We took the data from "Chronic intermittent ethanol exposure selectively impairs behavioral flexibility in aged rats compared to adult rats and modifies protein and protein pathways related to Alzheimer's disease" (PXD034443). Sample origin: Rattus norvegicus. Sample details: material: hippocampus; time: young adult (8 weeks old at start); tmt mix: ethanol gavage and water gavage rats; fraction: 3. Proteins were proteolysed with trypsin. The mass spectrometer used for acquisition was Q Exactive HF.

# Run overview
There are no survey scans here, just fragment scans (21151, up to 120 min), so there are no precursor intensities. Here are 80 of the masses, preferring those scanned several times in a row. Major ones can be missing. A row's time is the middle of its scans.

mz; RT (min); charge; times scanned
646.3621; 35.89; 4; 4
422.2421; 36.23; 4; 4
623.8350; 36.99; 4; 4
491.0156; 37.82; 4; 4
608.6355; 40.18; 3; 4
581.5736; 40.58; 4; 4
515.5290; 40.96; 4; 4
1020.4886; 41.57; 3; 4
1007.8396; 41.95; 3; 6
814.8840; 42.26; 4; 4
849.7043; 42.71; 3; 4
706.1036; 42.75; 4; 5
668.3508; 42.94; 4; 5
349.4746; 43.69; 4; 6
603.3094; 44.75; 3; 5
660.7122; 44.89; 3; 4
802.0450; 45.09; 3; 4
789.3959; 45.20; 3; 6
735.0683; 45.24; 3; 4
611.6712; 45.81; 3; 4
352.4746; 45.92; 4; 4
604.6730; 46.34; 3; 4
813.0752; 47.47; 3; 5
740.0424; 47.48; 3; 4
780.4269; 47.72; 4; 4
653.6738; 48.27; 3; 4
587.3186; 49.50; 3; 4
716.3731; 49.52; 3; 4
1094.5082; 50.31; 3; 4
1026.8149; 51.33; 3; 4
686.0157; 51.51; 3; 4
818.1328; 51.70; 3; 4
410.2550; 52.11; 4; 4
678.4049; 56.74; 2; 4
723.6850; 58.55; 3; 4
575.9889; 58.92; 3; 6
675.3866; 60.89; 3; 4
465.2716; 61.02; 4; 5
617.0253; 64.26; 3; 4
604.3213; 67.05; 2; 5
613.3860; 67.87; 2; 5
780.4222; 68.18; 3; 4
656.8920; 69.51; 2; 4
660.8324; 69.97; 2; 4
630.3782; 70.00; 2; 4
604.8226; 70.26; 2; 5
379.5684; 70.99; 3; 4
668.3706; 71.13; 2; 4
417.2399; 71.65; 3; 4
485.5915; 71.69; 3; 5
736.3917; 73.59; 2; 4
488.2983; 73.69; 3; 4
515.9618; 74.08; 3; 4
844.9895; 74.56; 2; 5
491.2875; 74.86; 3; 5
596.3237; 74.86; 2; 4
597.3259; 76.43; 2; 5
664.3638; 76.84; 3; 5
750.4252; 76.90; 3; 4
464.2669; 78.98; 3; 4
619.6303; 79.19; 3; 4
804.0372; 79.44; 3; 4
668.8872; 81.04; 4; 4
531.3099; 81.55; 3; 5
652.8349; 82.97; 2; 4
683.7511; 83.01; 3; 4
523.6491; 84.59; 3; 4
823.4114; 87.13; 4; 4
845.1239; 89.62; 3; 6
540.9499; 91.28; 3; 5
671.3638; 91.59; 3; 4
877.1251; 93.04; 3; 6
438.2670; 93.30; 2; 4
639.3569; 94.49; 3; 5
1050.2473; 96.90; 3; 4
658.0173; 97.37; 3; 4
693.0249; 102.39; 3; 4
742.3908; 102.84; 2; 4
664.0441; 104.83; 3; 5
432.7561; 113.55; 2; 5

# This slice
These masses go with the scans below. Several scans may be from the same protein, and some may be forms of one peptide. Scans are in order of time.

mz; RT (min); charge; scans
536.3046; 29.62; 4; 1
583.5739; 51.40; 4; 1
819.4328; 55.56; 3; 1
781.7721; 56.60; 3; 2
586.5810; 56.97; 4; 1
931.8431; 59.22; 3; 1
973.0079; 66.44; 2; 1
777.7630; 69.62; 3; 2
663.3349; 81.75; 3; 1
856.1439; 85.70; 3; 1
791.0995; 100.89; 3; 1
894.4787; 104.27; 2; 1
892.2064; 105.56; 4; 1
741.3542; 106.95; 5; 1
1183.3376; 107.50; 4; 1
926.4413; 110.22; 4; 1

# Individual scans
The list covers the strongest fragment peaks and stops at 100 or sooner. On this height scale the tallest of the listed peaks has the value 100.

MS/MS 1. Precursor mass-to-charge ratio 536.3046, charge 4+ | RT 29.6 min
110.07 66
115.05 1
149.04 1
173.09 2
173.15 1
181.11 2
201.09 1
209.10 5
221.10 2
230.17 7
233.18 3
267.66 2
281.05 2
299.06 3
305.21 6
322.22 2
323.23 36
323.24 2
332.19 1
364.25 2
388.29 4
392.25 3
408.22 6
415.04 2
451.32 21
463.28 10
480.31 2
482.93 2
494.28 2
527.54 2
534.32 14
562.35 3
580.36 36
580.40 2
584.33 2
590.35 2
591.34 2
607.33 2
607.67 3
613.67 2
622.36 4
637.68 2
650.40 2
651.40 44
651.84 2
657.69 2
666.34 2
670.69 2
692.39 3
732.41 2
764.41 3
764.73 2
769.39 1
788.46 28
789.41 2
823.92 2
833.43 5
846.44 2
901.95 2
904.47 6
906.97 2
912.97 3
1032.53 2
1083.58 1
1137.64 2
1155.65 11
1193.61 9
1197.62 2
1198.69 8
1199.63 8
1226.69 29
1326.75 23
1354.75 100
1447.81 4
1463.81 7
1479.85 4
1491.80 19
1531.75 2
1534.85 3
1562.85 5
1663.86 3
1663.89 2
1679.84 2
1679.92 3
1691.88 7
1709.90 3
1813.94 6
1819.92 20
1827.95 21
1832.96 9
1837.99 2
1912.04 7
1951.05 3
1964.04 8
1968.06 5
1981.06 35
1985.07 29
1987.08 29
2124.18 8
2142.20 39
Best candidate: (+304.21)-QTETC(+57.02)LEAVLLEK(+304.21) (strong)
Fragment ions: intact tag = 305.21 | y1 = 451.32 | y6-NH3(2+) = 480.31 | b2 = 534.32 | y2-H2O = 562.35 | y2 = 580.36 | b4 = 764.41 | y10 = 1479.85 | a11 = 1534.85 | b11 = 1562.85 | a12 = 1663.89 | b12 = 1691.88 | prec = 2142.20

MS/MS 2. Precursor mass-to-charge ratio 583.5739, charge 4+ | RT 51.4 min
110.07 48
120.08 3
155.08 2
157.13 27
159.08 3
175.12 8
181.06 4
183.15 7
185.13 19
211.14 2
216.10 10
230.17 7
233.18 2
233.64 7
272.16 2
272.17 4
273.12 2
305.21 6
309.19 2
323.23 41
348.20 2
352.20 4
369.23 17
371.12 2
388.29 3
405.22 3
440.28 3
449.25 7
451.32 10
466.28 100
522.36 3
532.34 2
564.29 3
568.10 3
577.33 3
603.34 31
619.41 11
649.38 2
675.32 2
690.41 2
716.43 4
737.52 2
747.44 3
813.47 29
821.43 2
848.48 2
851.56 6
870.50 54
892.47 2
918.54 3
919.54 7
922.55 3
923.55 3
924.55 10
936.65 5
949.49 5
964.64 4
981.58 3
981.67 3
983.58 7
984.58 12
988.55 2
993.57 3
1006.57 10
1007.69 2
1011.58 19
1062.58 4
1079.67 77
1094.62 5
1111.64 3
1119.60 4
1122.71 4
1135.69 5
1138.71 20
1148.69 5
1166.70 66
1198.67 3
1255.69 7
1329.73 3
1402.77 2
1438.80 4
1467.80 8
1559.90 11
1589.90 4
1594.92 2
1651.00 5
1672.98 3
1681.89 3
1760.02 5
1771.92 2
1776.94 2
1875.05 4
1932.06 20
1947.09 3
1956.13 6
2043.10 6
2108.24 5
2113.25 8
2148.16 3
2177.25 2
Best candidate: (+304.21)-LASQGDSIGSQLGPIHPPPR (very strong)
Fragment ions: H immonium = 110.07 | y1 = 175.12 | y4(2+) = 233.64 | y2 = 272.17 | int. SQG = 273.12 | intact tag = 305.21 | int. PIH = 348.20 | y3-NH3 = 352.20 | y3 = 369.23 | int. GPIH = 405.22 | y4-NH3 = 449.25 | y4 = 466.28 | y5 = 603.34 | y6 = 716.43 | y7 = 813.47 | y8 = 870.50 | y9 = 983.58 | y10-NH3 = 1094.62 | y10 = 1111.64 | y11 = 1198.67 | y12 = 1255.69 | b18-NH3 = 2043.10

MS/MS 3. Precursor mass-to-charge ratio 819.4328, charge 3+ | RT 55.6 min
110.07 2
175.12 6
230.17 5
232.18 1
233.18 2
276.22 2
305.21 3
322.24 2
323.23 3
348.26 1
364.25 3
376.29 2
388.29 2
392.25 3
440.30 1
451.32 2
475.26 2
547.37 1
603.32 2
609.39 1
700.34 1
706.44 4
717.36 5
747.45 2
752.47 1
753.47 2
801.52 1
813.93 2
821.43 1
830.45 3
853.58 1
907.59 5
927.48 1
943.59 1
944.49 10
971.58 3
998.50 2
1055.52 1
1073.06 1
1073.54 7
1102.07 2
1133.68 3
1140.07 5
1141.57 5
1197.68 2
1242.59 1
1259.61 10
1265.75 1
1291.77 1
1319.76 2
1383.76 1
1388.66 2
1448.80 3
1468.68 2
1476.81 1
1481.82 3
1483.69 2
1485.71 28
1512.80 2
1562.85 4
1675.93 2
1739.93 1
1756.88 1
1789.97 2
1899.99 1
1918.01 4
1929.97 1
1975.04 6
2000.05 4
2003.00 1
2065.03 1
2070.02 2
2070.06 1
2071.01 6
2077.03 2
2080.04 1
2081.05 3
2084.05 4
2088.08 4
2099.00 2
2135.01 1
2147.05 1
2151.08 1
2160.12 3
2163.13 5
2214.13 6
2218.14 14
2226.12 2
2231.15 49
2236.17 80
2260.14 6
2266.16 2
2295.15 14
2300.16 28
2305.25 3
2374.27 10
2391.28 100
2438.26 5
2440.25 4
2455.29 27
Best candidate: (+304.21)-SM(+15.99)K(+304.21)PEWENLNQSNVR (very strong)
Fragment ions: y1 = 175.12 | intact tag = 305.21 | a1 = 364.25 | b1 = 392.25 | y4 = 475.26 | y5 = 603.32 | y6-NH3 = 700.34 | y6 = 717.36 | b8(2+) = 813.93 | y7 = 830.45 | b3-CH4SO = 907.59 | a3 = 943.59 | y8 = 944.49 | b3 = 971.58 | y9-H2O = 1055.52 | y9 = 1073.54 | b5-CH4SO = 1133.68 | b5 = 1197.68 | y10-NH3 = 1242.59 | y10 = 1259.61 | b6-CH4SO = 1319.76 | b6 = 1383.76 | y11 = 1388.66 | b7-CH4SO = 1448.80 | y12-NH3 = 1468.68 | y12 = 1485.71 | b7 = 1512.80 | b8-CH4SO = 1562.85 | b9-CH4SO = 1675.93 | b9 = 1739.93 | b10-CH4SO = 1789.97 | y13-H2O = 1899.99 | y13 = 1918.01

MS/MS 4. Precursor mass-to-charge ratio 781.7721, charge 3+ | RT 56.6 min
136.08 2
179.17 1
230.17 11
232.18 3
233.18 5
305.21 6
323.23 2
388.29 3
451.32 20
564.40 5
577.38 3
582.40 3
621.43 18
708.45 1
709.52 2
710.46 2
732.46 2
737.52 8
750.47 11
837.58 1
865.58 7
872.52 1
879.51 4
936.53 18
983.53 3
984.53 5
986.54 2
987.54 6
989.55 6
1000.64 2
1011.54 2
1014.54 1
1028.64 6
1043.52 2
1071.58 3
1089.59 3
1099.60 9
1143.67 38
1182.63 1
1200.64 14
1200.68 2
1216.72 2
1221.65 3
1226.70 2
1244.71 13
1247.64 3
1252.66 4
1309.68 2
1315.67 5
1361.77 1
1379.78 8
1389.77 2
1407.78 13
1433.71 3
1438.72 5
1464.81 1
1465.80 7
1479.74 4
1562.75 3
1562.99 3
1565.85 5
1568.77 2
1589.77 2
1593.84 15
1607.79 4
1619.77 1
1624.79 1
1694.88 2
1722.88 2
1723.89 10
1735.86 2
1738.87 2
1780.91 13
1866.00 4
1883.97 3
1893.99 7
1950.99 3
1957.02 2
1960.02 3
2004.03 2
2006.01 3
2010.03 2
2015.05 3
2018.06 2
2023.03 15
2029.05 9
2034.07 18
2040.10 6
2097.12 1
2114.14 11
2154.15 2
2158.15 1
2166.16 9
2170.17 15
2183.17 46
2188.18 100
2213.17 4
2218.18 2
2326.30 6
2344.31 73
Best candidate: (+304.21)-K(+304.21)QYDTYGEEGLK(+304.21) (very strong)
Fragment ions: Y immonium = 136.08 | intact tag = 305.21 | y1 = 451.32 | y2 = 564.40 | y3 = 621.43 | a1 = 709.52 | y4-H2O = 732.46 | b1 = 737.52 | y4 = 750.47 | a2 = 837.58 | b2 = 865.58 | y5 = 879.51 | y6 = 936.53 | a3 = 1000.64 | b3 = 1028.64 | y7 = 1099.60 | b4 = 1143.67 | y8-H2O = 1182.63 | y8 = 1200.64 | a5 = 1216.72 | b5-H2O = 1226.70 | b5 = 1244.71 | y9 = 1315.67 | a6 = 1379.78 | b6-H2O = 1389.77 | b6 = 1407.78 | b7 = 1464.81 | a8 = 1565.85 | y11-NH3 = 1589.77 | b8 = 1593.84 | a9 = 1694.88 | b9 = 1722.88

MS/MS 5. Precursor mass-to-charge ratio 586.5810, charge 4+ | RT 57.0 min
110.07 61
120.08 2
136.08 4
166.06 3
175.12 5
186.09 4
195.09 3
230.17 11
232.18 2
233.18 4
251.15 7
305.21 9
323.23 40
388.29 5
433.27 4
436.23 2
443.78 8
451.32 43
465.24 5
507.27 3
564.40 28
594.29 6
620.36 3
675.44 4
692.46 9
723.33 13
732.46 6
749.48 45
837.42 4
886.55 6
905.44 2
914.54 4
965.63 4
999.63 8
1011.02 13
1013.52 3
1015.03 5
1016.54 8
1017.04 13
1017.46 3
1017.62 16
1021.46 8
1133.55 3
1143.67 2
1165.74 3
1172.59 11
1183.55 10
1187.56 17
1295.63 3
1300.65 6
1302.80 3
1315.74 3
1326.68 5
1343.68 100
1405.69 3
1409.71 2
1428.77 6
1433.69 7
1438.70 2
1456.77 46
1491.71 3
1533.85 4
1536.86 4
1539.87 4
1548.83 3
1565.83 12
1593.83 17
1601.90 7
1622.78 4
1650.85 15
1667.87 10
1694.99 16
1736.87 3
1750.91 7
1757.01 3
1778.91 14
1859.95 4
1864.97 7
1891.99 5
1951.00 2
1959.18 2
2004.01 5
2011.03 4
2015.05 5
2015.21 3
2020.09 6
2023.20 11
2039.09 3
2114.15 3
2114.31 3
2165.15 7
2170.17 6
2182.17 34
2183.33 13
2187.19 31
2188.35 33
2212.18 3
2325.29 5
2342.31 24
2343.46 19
The same neutral mass as scan 4, in a different charge state and at about the same time. Recurring here: that scan's b4, b8, y1 and y2.
Best candidate: (+304.21)-K(+304.21)QYDTYGEEGLK(+304.21) (moderate) / (+304.21)-QK(+304.21)YDTYGEEGLK(+304.21) (very weak)
Two adjacent residues could be the other way round.
Fragment ions, taking the likeliest candidate: Y immonium = 136.08 | intact tag = 305.21 | y1 = 451.32 | y2 = 564.40 | y4-H2O = 732.46 | b4 = 1143.67 | b8 = 1593.83

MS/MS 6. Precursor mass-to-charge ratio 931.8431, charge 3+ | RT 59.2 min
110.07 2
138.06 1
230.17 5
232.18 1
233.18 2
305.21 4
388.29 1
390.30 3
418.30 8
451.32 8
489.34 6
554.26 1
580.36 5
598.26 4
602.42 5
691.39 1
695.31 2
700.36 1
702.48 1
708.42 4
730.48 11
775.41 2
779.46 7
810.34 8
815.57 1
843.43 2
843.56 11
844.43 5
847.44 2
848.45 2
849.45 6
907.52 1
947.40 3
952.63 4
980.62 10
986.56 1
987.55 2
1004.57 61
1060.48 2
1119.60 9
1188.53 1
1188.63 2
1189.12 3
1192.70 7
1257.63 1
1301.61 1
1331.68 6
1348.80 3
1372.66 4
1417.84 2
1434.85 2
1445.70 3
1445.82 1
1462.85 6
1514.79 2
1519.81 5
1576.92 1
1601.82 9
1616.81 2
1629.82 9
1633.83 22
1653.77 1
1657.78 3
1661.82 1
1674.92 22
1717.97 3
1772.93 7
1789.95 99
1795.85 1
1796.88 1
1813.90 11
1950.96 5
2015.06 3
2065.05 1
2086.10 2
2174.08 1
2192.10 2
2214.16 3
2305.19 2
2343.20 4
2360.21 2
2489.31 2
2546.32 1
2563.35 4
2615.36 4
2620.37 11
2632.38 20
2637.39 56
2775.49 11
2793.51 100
Best candidate: (+304.21)-LALQLHPDRNPDDPQAQEK(+304.21) (very strong)
Fragment ions: H immonium = 110.07 | intact tag = 305.21 | a1 = 390.30 | b1 = 418.30 | y1 = 451.32 | b2 = 489.34 | int. PQAQE = 554.26 | y2 = 580.36 | b3 = 602.42 | y3-NH3 = 691.39 | int. PDRNPD = 695.31 | a4 = 702.48 | y3 = 708.42 | b4 = 730.48 | y4 = 779.46 | a5 = 815.57 | b5 = 843.56 | y5 = 907.52 | a6 = 952.63 | b6 = 980.62 | y6-H2O = 986.56 | y6-NH3 = 987.55 | y6 = 1004.57 | y7 = 1119.60 | b8 = 1192.70 | y9 = 1331.68 | b9 = 1348.80 | a10 = 1434.85 | b10-NH3 = 1445.82 | b10 = 1462.85 | y11 = 1601.82 | b12 = 1674.92 | b13-NH3 = 1772.93 | b13 = 1789.95 | y13-NH3 = 1796.88 | y13 = 1813.90 | y14 = 1950.96 | b15 = 2015.06 | b16 = 2086.10 | y16-H2O = 2174.08 | y16 = 2192.10 | b17 = 2214.16 | y17 = 2305.19 | b18 = 2343.20 | prec = 2793.51

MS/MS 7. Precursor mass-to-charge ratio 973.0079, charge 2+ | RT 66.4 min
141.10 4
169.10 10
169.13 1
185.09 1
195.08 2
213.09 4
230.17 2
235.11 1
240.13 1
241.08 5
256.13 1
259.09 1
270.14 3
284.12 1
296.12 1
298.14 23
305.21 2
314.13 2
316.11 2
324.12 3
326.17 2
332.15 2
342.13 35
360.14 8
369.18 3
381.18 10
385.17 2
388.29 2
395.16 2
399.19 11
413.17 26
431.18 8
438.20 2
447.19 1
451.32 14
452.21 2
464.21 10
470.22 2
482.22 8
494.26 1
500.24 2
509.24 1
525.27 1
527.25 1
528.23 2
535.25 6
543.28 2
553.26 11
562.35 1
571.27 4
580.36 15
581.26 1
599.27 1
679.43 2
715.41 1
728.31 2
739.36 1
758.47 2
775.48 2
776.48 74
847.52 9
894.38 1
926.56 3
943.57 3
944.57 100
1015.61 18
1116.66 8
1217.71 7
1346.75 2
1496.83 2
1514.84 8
Best candidate: (+42.01)-SETAPAETTAPAPVEK(+304.21) (very strong)
Fragment ions: int. AP-CO = 141.10 | int. AP = 169.10 | int. APA = 240.13 | b2-H2O = 241.08 | b2 = 259.09 | int. TAP = 270.14 | int. PAE = 298.14 | intact tag = 305.21 | int. PVE = 326.17 | a3 = 332.15 | b3-H2O = 342.13 | b3 = 360.14 | int. APAE = 369.18 | int. ETAP = 399.19 | b4-H2O = 413.17 | b4 = 431.18 | y1 = 451.32 | int. PAPVE = 494.26 | a5 = 500.24 | b5 = 528.23 | y2-H2O = 562.35 | a6 = 571.27 | y2 = 580.36 | b6-H2O = 581.26 | b6 = 599.27 | y3 = 679.43 | b7 = 728.31 | y4-H2O = 758.47 | y4 = 776.48 | y5 = 847.52 | y6-H2O = 926.56 | y6 = 944.57 | y7 = 1015.61 | y8 = 1116.66 | y9 = 1217.71 | y10 = 1346.75 | y12-H2O = 1496.83 | y12 = 1514.84

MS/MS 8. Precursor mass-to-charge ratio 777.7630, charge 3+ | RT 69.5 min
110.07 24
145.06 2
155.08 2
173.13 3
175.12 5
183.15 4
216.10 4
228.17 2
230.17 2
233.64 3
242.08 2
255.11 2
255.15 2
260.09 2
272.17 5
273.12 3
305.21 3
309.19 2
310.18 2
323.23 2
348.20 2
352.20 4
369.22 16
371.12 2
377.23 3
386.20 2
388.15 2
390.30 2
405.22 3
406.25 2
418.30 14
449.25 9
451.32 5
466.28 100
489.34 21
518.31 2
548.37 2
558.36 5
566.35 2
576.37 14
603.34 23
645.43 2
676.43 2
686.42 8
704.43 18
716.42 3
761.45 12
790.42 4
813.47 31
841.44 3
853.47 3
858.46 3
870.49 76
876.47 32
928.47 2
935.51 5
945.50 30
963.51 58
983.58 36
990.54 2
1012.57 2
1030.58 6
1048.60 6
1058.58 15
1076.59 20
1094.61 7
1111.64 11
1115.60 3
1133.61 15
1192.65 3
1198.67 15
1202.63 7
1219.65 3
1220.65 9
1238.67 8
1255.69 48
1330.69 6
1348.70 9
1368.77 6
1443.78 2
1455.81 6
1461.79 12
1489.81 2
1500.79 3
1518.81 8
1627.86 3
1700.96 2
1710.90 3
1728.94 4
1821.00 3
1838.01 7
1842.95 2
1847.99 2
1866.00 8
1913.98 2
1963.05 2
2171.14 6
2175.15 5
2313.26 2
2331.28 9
The same neutral mass as scan 2, at another charge, but 18 min later. Recurring here: scan 2's y5, y6, y7, y8, y9, y10, y11 and y12.
Best candidate: (+304.21)-LASQGDSIGSQLGPIHPPPR (very strong)
Fragment ions: H immonium = 110.07 | int. GS = 145.06 | int. GP = 155.08 | y1 = 175.12 | int. SQ = 216.10 | y4(2+) = 233.64 | int. GDS-H2O = 242.08 | int. SQG-H2O = 255.11 | y2-NH3 = 255.15 | int. GDS = 260.09 | y2 = 272.17 | int. SQG = 273.12 | intact tag = 305.21 | int. PIH = 348.20 | y3-NH3 = 352.20 | y3 = 369.22 | int. IGSQ = 386.20 | int. SQGD = 388.15 | a1 = 390.30 | int. GPIH = 405.22 | b1 = 418.30 | y4-NH3 = 449.25 | y4 = 466.28 | b2 = 489.34 | a3 = 548.37 | b3-H2O = 558.36 | b3 = 576.37 | y5 = 603.34 | a4 = 676.43 | b4-H2O = 686.42 | b4 = 704.43 | y6 = 716.42 | b5 = 761.45 | y7 = 813.47 | y8-NH3 = 853.47 | b6-H2O = 858.46 | y8 = 870.49 | b6 = 876.47 | a7 = 935.51 | b7-H2O = 945.50 | b7 = 963.51 | y9 = 983.58 | a8 = 1048.60 | b8-H2O = 1058.58 | b8 = 1076.59 | y10-NH3 = 1094.61 | y10 = 1111.64 | b9-H2O = 1115.60 | b9 = 1133.61 | a10 = 1192.65 | y11 = 1198.67 | b10-H2O = 1202.63 | b10 = 1220.65 | y12-NH3 = 1238.67 | y12 = 1255.69 | b11-H2O = 1330.69 | b11 = 1348.70 | y13 = 1368.77 | b12-H2O = 1443.78 | y14 = 1455.81 | b12 = 1461.79 | b13-H2O = 1500.79 | b13 = 1518.81 | y16 = 1627.86 | a15 = 1700.96 | b15 = 1728.94 | a16 = 1838.01 | y18 = 1842.95 | b16-H2O = 1847.99 | b16 = 1866.00 | y19 = 1913.98 | b17 = 1963.05 | prec = 2331.28

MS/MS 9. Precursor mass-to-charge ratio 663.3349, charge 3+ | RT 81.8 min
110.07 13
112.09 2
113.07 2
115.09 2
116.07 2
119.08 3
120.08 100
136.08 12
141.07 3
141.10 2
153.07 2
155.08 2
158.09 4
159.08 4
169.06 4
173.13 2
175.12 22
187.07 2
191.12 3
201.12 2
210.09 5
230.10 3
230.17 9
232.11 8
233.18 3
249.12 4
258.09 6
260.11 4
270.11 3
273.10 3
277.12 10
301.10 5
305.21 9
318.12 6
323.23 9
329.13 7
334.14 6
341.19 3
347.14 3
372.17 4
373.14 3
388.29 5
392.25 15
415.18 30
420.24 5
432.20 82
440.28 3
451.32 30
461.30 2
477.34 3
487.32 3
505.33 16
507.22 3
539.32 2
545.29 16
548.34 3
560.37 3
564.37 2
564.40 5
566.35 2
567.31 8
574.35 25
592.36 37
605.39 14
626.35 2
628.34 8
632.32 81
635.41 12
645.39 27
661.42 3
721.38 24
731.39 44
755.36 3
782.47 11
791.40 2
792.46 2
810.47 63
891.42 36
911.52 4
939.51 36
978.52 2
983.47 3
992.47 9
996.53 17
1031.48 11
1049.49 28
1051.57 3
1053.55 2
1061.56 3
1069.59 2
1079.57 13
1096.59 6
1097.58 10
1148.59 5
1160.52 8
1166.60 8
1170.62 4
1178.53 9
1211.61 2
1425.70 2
Best candidate: (+304.21)-SISAFEGTC(+57.02)VSIPC(+57.02)R (very strong)
Fragment ions: R-NH3 immonium = 112.09 | F immonium = 120.08 | int. SA-H2O = 141.07 | y1-NH3 = 158.09 | int. SA = 159.08 | int. EG-H2O = 169.06 | int. IS-CO = 173.13 | y1 = 175.12 | int. EG = 187.07 | int. IS = 201.12 | int. PC(+57.02)-CO = 230.10 | int. C(+57.02)V-CO = 232.11 | int. FE-CO = 249.12 | int. PC(+57.02) = 258.09 | int. C(+57.02)V = 260.11 | int. FE = 277.12 | intact tag = 305.21 | y2-NH3 = 318.12 | int. C(+57.02)VS-H2O = 329.13 | int. C(+57.02)VS = 347.14 | b1 = 392.25 | y3-NH3 = 415.18 | y3 = 432.20 | a2 = 477.34 | b2-H2O = 487.32 | b2 = 505.33 | y4 = 545.29 | a3 = 564.37 | b3-H2O = 574.35 | b3 = 592.36 | y5 = 632.32 | b4-H2O = 645.39 | y6 = 731.39 | a5 = 782.47 | b5-H2O = 792.46 | b5 = 810.47 | y7 = 891.42 | a6 = 911.52 | b6 = 939.51 | b7-H2O = 978.52 | y8 = 992.47 | b7 = 996.53 | y9-H2O = 1031.48 | y9 = 1049.49 | a8 = 1069.59 | b8-H2O = 1079.57 | b8 = 1097.58 | y10-H2O = 1160.52 | y10 = 1178.53 | b11-H2O = 1425.70

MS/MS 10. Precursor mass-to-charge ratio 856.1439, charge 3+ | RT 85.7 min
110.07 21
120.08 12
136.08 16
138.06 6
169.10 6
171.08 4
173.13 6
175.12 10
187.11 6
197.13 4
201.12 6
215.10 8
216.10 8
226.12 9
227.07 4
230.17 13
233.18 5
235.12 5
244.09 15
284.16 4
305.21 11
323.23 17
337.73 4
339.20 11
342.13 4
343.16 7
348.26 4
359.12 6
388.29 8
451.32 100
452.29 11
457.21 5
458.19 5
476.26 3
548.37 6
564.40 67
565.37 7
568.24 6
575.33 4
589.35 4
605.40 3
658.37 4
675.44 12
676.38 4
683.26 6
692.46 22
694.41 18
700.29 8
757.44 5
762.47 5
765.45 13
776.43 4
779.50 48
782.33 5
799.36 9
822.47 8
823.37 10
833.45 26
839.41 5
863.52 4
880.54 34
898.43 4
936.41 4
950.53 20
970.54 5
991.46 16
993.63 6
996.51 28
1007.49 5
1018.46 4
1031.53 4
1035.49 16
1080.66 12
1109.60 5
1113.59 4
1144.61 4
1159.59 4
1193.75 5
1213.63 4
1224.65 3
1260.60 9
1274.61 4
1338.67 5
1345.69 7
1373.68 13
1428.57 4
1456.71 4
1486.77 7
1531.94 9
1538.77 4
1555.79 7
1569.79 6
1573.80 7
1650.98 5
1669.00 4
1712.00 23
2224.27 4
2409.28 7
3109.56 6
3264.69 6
Best candidate: VDQDQNVVHPQLLSLTSQLK(+304.21) (very strong)
Fragment ions: H immonium = 110.07 | int. LS-CO = 173.13 | a2 = 187.11 | int. LS = 201.12 | b2 = 215.10 | int. SQ = 216.10 | int. PQ = 226.12 | int. HP = 235.12 | int. DQ = 244.09 | intact tag = 305.21 | int. PQL = 339.20 | b3 = 343.16 | int. DQD = 359.12 | y1 = 451.32 | int. PQLL = 452.29 | int. DQNV = 457.21 | b4 = 458.19 | int. HPQL = 476.26 | y2 = 564.40 | b5-H2O = 568.24 | y3-NH3 = 675.44 | b6-NH3 = 683.26 | y3 = 692.46 | b6 = 700.29 | y4-NH3 = 762.47 | y4 = 779.50 | b7-NH3 = 782.33 | b7 = 799.36 | y5-NH3 = 863.52 | y5 = 880.54 | b8 = 898.43 | y6 = 993.63 | a9 = 1007.49 | b9-NH3 = 1018.46 | b9 = 1035.49 | y7 = 1080.66 | y8 = 1193.75 | b11 = 1260.60 | a12 = 1345.69 | b12 = 1373.68 | b13 = 1486.77 | y11 = 1531.94 | b14-H2O = 1555.79 | b14 = 1573.80 | y12-H2O = 1650.98 | y12 = 1669.00 | y17 = 2224.27

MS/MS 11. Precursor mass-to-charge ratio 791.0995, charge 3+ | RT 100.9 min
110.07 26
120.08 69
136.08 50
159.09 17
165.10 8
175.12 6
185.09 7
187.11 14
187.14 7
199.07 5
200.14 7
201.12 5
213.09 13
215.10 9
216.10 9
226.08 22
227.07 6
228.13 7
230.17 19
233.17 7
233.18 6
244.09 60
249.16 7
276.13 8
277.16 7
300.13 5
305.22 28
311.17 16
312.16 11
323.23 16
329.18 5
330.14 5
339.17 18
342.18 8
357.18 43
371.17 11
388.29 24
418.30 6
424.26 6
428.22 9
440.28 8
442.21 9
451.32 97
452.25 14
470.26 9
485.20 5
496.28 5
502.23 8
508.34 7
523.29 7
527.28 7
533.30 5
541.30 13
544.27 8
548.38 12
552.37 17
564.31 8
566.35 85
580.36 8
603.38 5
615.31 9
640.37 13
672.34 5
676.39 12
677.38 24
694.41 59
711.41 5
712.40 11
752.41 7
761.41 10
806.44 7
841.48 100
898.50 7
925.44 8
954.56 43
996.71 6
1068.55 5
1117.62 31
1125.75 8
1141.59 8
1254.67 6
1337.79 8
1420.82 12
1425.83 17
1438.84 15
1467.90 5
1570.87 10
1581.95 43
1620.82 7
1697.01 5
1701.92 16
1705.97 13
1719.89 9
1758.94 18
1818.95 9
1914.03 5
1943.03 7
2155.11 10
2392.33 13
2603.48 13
Best candidate: ENIIAVATTNNLYIFQDK(+304.21) (very strong)
Fragment ions: F immonium = 120.08 | Y immonium = 136.08 | int. NI-CO = 200.14 | a2 = 216.10 | b2-H2O = 226.08 | b2-NH3 = 227.07 | int. NI = 228.13 | b2 = 244.09 | int. LY-CO = 249.16 | int. FQ = 276.13 | int. LY = 277.16 | intact tag = 305.22 | a3 = 329.18 | int. TNN = 330.14 | b3-H2O = 339.17 | int. NNL = 342.18 | b3 = 357.18 | y1 = 451.32 | b4-H2O = 452.25 | b4 = 470.26 | b5-H2O = 523.29 | b5 = 541.30 | y2 = 566.35 | b6 = 640.37 | y3-H2O = 676.39 | y3-NH3 = 677.38 | y3 = 694.41 | b7 = 711.41 | y4 = 841.48 | y5 = 954.56 | y6 = 1117.62 | b11 = 1141.59 | b12 = 1254.67

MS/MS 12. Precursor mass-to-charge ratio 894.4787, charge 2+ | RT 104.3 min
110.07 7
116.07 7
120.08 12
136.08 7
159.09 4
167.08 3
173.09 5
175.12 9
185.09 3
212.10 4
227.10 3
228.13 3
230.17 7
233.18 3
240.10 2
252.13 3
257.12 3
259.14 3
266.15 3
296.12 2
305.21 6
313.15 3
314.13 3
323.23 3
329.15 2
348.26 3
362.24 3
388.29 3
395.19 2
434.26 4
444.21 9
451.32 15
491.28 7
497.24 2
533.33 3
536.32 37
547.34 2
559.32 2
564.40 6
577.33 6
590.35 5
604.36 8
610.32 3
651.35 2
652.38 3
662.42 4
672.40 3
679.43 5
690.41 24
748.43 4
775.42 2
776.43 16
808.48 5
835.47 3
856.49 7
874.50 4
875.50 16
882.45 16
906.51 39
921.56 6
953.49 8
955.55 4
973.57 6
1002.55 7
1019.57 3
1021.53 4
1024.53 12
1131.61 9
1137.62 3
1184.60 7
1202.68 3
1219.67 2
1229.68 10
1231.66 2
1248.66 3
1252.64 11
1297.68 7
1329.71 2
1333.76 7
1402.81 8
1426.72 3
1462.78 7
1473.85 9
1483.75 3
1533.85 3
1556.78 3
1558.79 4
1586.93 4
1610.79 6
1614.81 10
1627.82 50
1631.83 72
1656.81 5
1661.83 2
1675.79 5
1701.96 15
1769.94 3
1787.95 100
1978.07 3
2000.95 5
Best candidate: (+304.21)-GEIYDAAIDLFTR (very strong)
Fragment ions: F immonium = 120.08 | Y immonium = 136.08 | y1 = 175.12 | y2-NH3 = 259.14 | intact tag = 305.21 | b1 = 362.24 | b2 = 491.28 | y4 = 536.32 | b3 = 604.36 | y5 = 651.35 | y7 = 835.47 | b5 = 882.45 | y8 = 906.51 | b6 = 953.49 | y9 = 1021.53 | b7 = 1024.53 | b8 = 1137.62 | y10 = 1184.60 | b9 = 1252.64 | y11 = 1297.68 | y12 = 1426.72 | prec = 1787.95

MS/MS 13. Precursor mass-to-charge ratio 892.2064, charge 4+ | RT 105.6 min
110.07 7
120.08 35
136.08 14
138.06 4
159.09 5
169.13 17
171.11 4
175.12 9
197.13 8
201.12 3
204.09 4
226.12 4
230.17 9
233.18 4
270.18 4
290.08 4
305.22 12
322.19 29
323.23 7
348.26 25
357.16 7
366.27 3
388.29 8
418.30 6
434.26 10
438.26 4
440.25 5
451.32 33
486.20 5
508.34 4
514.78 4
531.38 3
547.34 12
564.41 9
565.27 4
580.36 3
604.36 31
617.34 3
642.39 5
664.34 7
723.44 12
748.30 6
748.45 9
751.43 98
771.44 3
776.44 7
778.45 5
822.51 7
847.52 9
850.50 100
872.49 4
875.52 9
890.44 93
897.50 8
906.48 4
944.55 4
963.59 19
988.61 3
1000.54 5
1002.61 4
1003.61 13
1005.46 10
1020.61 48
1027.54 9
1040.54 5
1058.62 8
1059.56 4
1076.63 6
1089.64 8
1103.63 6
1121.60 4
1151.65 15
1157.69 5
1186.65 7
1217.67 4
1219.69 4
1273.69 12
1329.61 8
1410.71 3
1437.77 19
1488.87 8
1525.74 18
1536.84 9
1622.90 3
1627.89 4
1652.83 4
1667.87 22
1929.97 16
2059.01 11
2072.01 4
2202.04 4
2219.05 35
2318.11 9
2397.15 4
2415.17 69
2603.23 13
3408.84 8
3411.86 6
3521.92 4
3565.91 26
Best candidate: (+304.21)-EIGFVIGMPVC(+57.02)EFDMVK(+304.21)DPEVQDFR (very strong)
Fragment ions: F immonium = 120.08 | int. PV-CO = 169.13 | int. IG = 171.11 | y1 = 175.12 | int. PV = 197.13 | int. VIG = 270.18 | int. C(+57.02)E = 290.08 | intact tag = 305.22 | y2 = 322.19 | int. PVC(+57.02) = 357.16 | b1 = 434.26 | int. PVC(+57.02)E = 486.20 | b2 = 547.34 | y4 = 565.27 | b3 = 604.36 | y5 = 664.34 | a4 = 723.44 | int. PVC(+57.02)EFD = 748.30 | b4 = 751.43 | int. DMVK(+304.21) = 778.45 | a5 = 822.51 | b5 = 850.50 | y7 = 890.44 | b6 = 963.59 | y8 = 1005.46 | b7 = 1020.61 | b8 = 1151.65 | y9 = 1437.77 | y10 = 1536.84 | y11 = 1667.87 | y13 = 1929.97 | y14 = 2059.01 | y15-NH3 = 2202.04 | y15 = 2219.05 | y16 = 2318.11 | y17-H2O = 2397.15 | y17 = 2415.17 | y19 = 2603.23

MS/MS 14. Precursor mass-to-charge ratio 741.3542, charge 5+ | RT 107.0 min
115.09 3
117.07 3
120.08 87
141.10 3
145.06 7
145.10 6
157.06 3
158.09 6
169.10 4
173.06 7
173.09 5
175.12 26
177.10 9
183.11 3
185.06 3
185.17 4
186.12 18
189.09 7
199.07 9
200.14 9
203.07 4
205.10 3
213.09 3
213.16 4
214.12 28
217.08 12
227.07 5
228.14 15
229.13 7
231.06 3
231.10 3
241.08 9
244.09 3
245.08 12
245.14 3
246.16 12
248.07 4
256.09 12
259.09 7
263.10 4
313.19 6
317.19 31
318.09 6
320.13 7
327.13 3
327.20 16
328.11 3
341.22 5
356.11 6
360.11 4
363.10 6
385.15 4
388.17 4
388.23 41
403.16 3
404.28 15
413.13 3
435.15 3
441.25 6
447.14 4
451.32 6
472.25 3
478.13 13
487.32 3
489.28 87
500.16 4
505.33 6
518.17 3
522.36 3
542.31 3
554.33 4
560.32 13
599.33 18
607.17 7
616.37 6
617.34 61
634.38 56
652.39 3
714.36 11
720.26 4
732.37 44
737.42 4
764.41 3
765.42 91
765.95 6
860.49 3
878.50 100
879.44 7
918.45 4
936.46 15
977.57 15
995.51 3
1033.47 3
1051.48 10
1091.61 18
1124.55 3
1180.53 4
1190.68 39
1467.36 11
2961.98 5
Best candidate: (+304.21)-VTEMLVNVLNIC(+57.02)SDDELGSEEDGFDGATAAAR (very strong)
Fragment ions: int. GS-CO = 117.07 | F immonium = 120.08 | int. GS = 145.06 | int. AT-CO = 145.10 | y1-NH3 = 158.09 | int. DG = 173.06 | int. AT = 173.09 | y1 = 175.12 | int. GF-CO = 177.10 | int. SD-H2O = 185.06 | int. LV-CO = 185.17 | int. VN-CO = 186.12 | int. SE-CO = 189.09 | int. SE-H2O = 199.07 | int. LN-CO = 200.14 | int. SD = 203.07 | int. GF = 205.10 | int. TE-H2O = 213.09 | int. LV = 213.16 | int. VN = 214.12 | int. SE = 217.08 | int. DE-H2O = 227.07 | int. LN = 228.14 | y2-NH3 = 229.13 | int. DD = 231.06 | int. TE = 231.10 | int. EE-H2O = 241.08 | int. DGA = 244.09 | int. DE = 245.08 | y5(2+) = 245.14 | y2 = 246.16 | int. C(+57.02)S = 248.07 | int. EE = 259.09 | int. FD = 263.10 | int. VNV = 313.19 | y3 = 317.19 | int. SDD = 318.09 | int. DGF = 320.13 | int. LVN = 327.20 | int. LNI = 341.22 | int. DDE = 360.11 | int. C(+57.02)SD = 363.10 | int. NIC(+57.02) = 388.17 | y4 = 388.23 | b1 = 404.28 | int. DGFD = 435.15 | int. NVLN = 441.25 | int. SDDE = 447.14 | y5-NH3 = 472.25 | int. C(+57.02)SDD = 478.13 | b2-H2O = 487.32 | y5 = 489.28 | b2 = 505.33 | y6-H2O = 542.31 | y6 = 560.32 | y7-H2O = 599.33 | b3-H2O = 616.37 | y7 = 617.34 | b3 = 634.38 | y8-H2O = 714.36 | y8 = 732.37 | a4 = 737.42 | b4 = 765.42 | b5-H2O = 860.49 | b5 = 878.50 | y9 = 879.44 | y10-H2O = 918.45 | y10 = 936.46 | b6 = 977.57 | y11-H2O = 1033.47 | y11 = 1051.48 | b7 = 1091.61 | y12 = 1180.53 | b8 = 1190.68

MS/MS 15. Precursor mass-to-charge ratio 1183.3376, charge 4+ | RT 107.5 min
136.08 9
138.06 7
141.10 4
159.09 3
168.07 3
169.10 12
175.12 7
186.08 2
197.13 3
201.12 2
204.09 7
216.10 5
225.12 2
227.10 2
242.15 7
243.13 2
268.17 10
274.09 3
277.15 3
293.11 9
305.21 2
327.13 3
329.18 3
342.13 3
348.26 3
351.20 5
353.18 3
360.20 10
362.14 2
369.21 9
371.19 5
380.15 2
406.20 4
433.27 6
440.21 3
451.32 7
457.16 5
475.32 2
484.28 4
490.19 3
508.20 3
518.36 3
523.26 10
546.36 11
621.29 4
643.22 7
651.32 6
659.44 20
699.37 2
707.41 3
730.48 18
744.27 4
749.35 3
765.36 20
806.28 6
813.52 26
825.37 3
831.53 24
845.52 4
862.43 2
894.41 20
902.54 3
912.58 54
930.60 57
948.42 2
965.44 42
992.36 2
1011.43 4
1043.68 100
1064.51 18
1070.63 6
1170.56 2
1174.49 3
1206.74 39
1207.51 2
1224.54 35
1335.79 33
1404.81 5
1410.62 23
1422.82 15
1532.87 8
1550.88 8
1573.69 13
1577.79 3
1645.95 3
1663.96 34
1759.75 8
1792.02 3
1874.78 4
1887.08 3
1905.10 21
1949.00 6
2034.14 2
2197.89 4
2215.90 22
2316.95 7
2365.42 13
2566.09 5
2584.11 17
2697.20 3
Best candidate: (+304.21)-QILATVIYESQLQLELPAVTPEDDGEYWC(+57.02)VAENQYGQR (very strong)
Fragment ions: Y immonium = 136.08 | int. PA-CO = 141.10 | W immonium = 159.09 | int. PA = 169.10 | y1 = 175.12 | int. TV = 201.12 | int. SQ = 216.10 | int. LE-H2O = 225.12 | int. PE = 227.10 | int. QL = 242.15 | int. LE = 243.13 | int. PAV = 268.17 | int. IY = 277.15 | int. YE = 293.11 | intact tag = 305.21 | int. SQL = 329.18 | int. PED = 342.13 | int. QLE-H2O = 353.18 | y3 = 360.20 | int. YES-H2O = 362.14 | int. PAVT = 369.21 | int. QLE = 371.19 | int. YES = 380.15 | int. IYE = 406.20 | b1 = 433.27 | int. PEDD = 457.16 | int. LQLE = 484.28 | int. YESQ = 508.20 | a2 = 518.36 | y4 = 523.26 | b2 = 546.36 | int. PEDDGE = 643.22 | y5 = 651.32 | b3 = 659.44 | b4 = 730.48 | y6 = 765.36 | b5-H2O = 813.52 | b5 = 831.53 | y7 = 894.41 | b6-H2O = 912.58 | b6 = 930.60 | y8-NH3 = 948.42 | y8 = 965.44 | b7 = 1043.68 | y9 = 1064.51 | b8 = 1206.74 | y10-NH3 = 1207.51 | y10 = 1224.54 | b9 = 1335.79 | b10-H2O = 1404.81 | y11 = 1410.62 | b10 = 1422.82 | b11-H2O = 1532.87 | b11 = 1550.88 | y12 = 1573.69 | b12-H2O = 1645.95 | b12 = 1663.96 | y14 = 1759.75 | b13 = 1792.02 | y15 = 1874.78 | b14-H2O = 1887.08 | b14 = 1905.10 | b15 = 2034.14 | y18-H2O = 2197.89 | y18 = 2215.90 | y19 = 2316.95 | y22-H2O = 2566.09 | y22 = 2584.11 | y23 = 2697.20

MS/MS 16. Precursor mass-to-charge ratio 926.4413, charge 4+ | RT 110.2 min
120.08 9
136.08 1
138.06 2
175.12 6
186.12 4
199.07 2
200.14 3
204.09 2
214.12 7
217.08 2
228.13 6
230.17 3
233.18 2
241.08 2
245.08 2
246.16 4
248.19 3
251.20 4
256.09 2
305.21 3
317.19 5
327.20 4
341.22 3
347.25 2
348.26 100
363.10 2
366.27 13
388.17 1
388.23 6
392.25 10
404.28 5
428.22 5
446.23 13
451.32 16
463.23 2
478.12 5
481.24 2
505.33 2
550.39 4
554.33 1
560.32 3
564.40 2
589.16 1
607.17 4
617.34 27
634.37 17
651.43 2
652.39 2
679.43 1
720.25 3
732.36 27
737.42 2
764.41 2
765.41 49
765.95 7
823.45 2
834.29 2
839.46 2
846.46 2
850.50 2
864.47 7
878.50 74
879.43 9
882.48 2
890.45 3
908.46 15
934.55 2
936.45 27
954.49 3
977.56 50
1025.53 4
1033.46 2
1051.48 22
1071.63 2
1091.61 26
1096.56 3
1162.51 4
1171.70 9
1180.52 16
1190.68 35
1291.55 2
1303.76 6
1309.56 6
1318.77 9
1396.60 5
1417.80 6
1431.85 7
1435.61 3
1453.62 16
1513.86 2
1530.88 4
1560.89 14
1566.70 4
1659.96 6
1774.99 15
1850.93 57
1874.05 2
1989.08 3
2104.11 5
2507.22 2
Same neutral mass as scan 14, at another charge, but 3 min later. The peaks in common include that scan's y4, y6, y7, y8, y9, y10, y11 and y12.
Best candidate: (+304.21)-VTEMLVNVLNIC(+57.02)SDDELGSEEDGFDGATAAAR (very strong)
Fragment ions: F immonium = 120.08 | y1 = 175.12 | int. VN-CO = 186.12 | int. SE-H2O = 199.07 | int. LN-CO = 200.14 | int. VN = 214.12 | int. SE = 217.08 | int. LN = 228.13 | int. DE = 245.08 | y2 = 246.16 | intact tag = 305.21 | y3 = 317.19 | int. LVN = 327.20 | int. LNI = 341.22 | int. C(+57.02)SD = 363.10 | int. NIC(+57.02) = 388.17 | y4 = 388.23 | b1 = 404.28 | int. C(+57.02)SDD = 478.12 | b2 = 505.33 | y6 = 560.32 | y7 = 617.34 | b3 = 634.37 | y8 = 732.36 | a4 = 737.42 | b4 = 765.41 | a5 = 850.50 | b5 = 878.50 | y9 = 879.43 | y10 = 936.45 | b6 = 977.56 | y11-H2O = 1033.46 | y11 = 1051.48 | b7 = 1091.61 | y12-H2O = 1162.51 | y12 = 1180.52 | b8 = 1190.68 | y13-H2O = 1291.55 | b9 = 1303.76 | y13 = 1309.56 | y14 = 1396.60 | b10 = 1417.80 | y15-H2O = 1435.61 | y15 = 1453.62 | b11-NH3 = 1513.86 | b11 = 1530.88 | y16 = 1566.70

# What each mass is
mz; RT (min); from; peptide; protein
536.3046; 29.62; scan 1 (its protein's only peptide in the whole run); (+304.21)-QTETC(+57.02)LEAVLLEK(+304.21); Psmg1 (rests on one peptide)
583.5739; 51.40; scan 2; (+304.21)-LASQGDSIGSQLGPIHPPPR; Khsrp
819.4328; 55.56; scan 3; (+304.21)-SM(+15.99)K(+304.21)PEWENLNQSNVR; Slc12a5
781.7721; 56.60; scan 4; (+304.21)-K(+304.21)QYDTYGEEGLK(+304.21); Dnajb11
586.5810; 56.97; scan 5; (+304.21)-K(+304.21)QYDTYGEEGLK(+304.21) (uncertain); Dnajb11, if the peptide is right
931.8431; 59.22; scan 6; (+304.21)-LALQLHPDRNPDDPQAQEK(+304.21); Dnajb11
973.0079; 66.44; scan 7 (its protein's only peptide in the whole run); (+42.01)-SETAPAETTAPAPVEK(+304.21); H1-5 (rests on one peptide)
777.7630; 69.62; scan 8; (+304.21)-LASQGDSIGSQLGPIHPPPR; Khsrp
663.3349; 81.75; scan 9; (+304.21)-SISAFEGTC(+57.02)VSIPC(+57.02)R; Mag
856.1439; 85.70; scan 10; VDQDQNVVHPQLLSLTSQLK(+304.21); Slc12a5
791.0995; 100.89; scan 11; ENIIAVATTNNLYIFQDK(+304.21); Ppp2r2a
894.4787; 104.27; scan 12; (+304.21)-GEIYDAAIDLFTR; Pik3ca
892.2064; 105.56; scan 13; (+304.21)-EIGFVIGMPVC(+57.02)EFDMVK(+304.21)DPEVQDFR; Pik3ca
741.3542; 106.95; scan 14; (+304.21)-VTEMLVNVLNIC(+57.02)SDDELGSEEDGFDGATAAAR; Ppp3ca
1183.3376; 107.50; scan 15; (+304.21)-QILATVIYESQLQLELPAVTPEDDGEYWC(+57.02)VAENQYGQR; Mag
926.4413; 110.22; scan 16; (+304.21)-VTEMLVNVLNIC(+57.02)SDDELGSEEDGFDGATAAAR; Ppp3ca

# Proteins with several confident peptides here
- Scans 3 and 10: 2 peptides of Solute carrier family 12 member 5 (Slc12a5, Q63633). These scans cover residues 703-722 and 1057-1071 of its 1139 residues.
- Scans 4 and 6: 2 peptides of DnaJ homolog subfamily B member 11 (Dnajb11, Q6TUG0). These scans cover residues 48-66 and 84-95 of its 358 residues. Scan 5 may belong here too.
- Scans 9 and 15: 2 peptides of Myelin-associated glycoprotein (Mag, P07722). These scans cover residues 29-43 and 364-401 of its 626 residues.
- Scans 12 and 13: 2 peptides of Phosphatidylinositol 4,5-bisphosphate 3-kinase catalytic subunit alpha isoform (Pik3ca, A0A0G2K344). These scans cover residues 116-140 and 887-899 of its 1068 residues.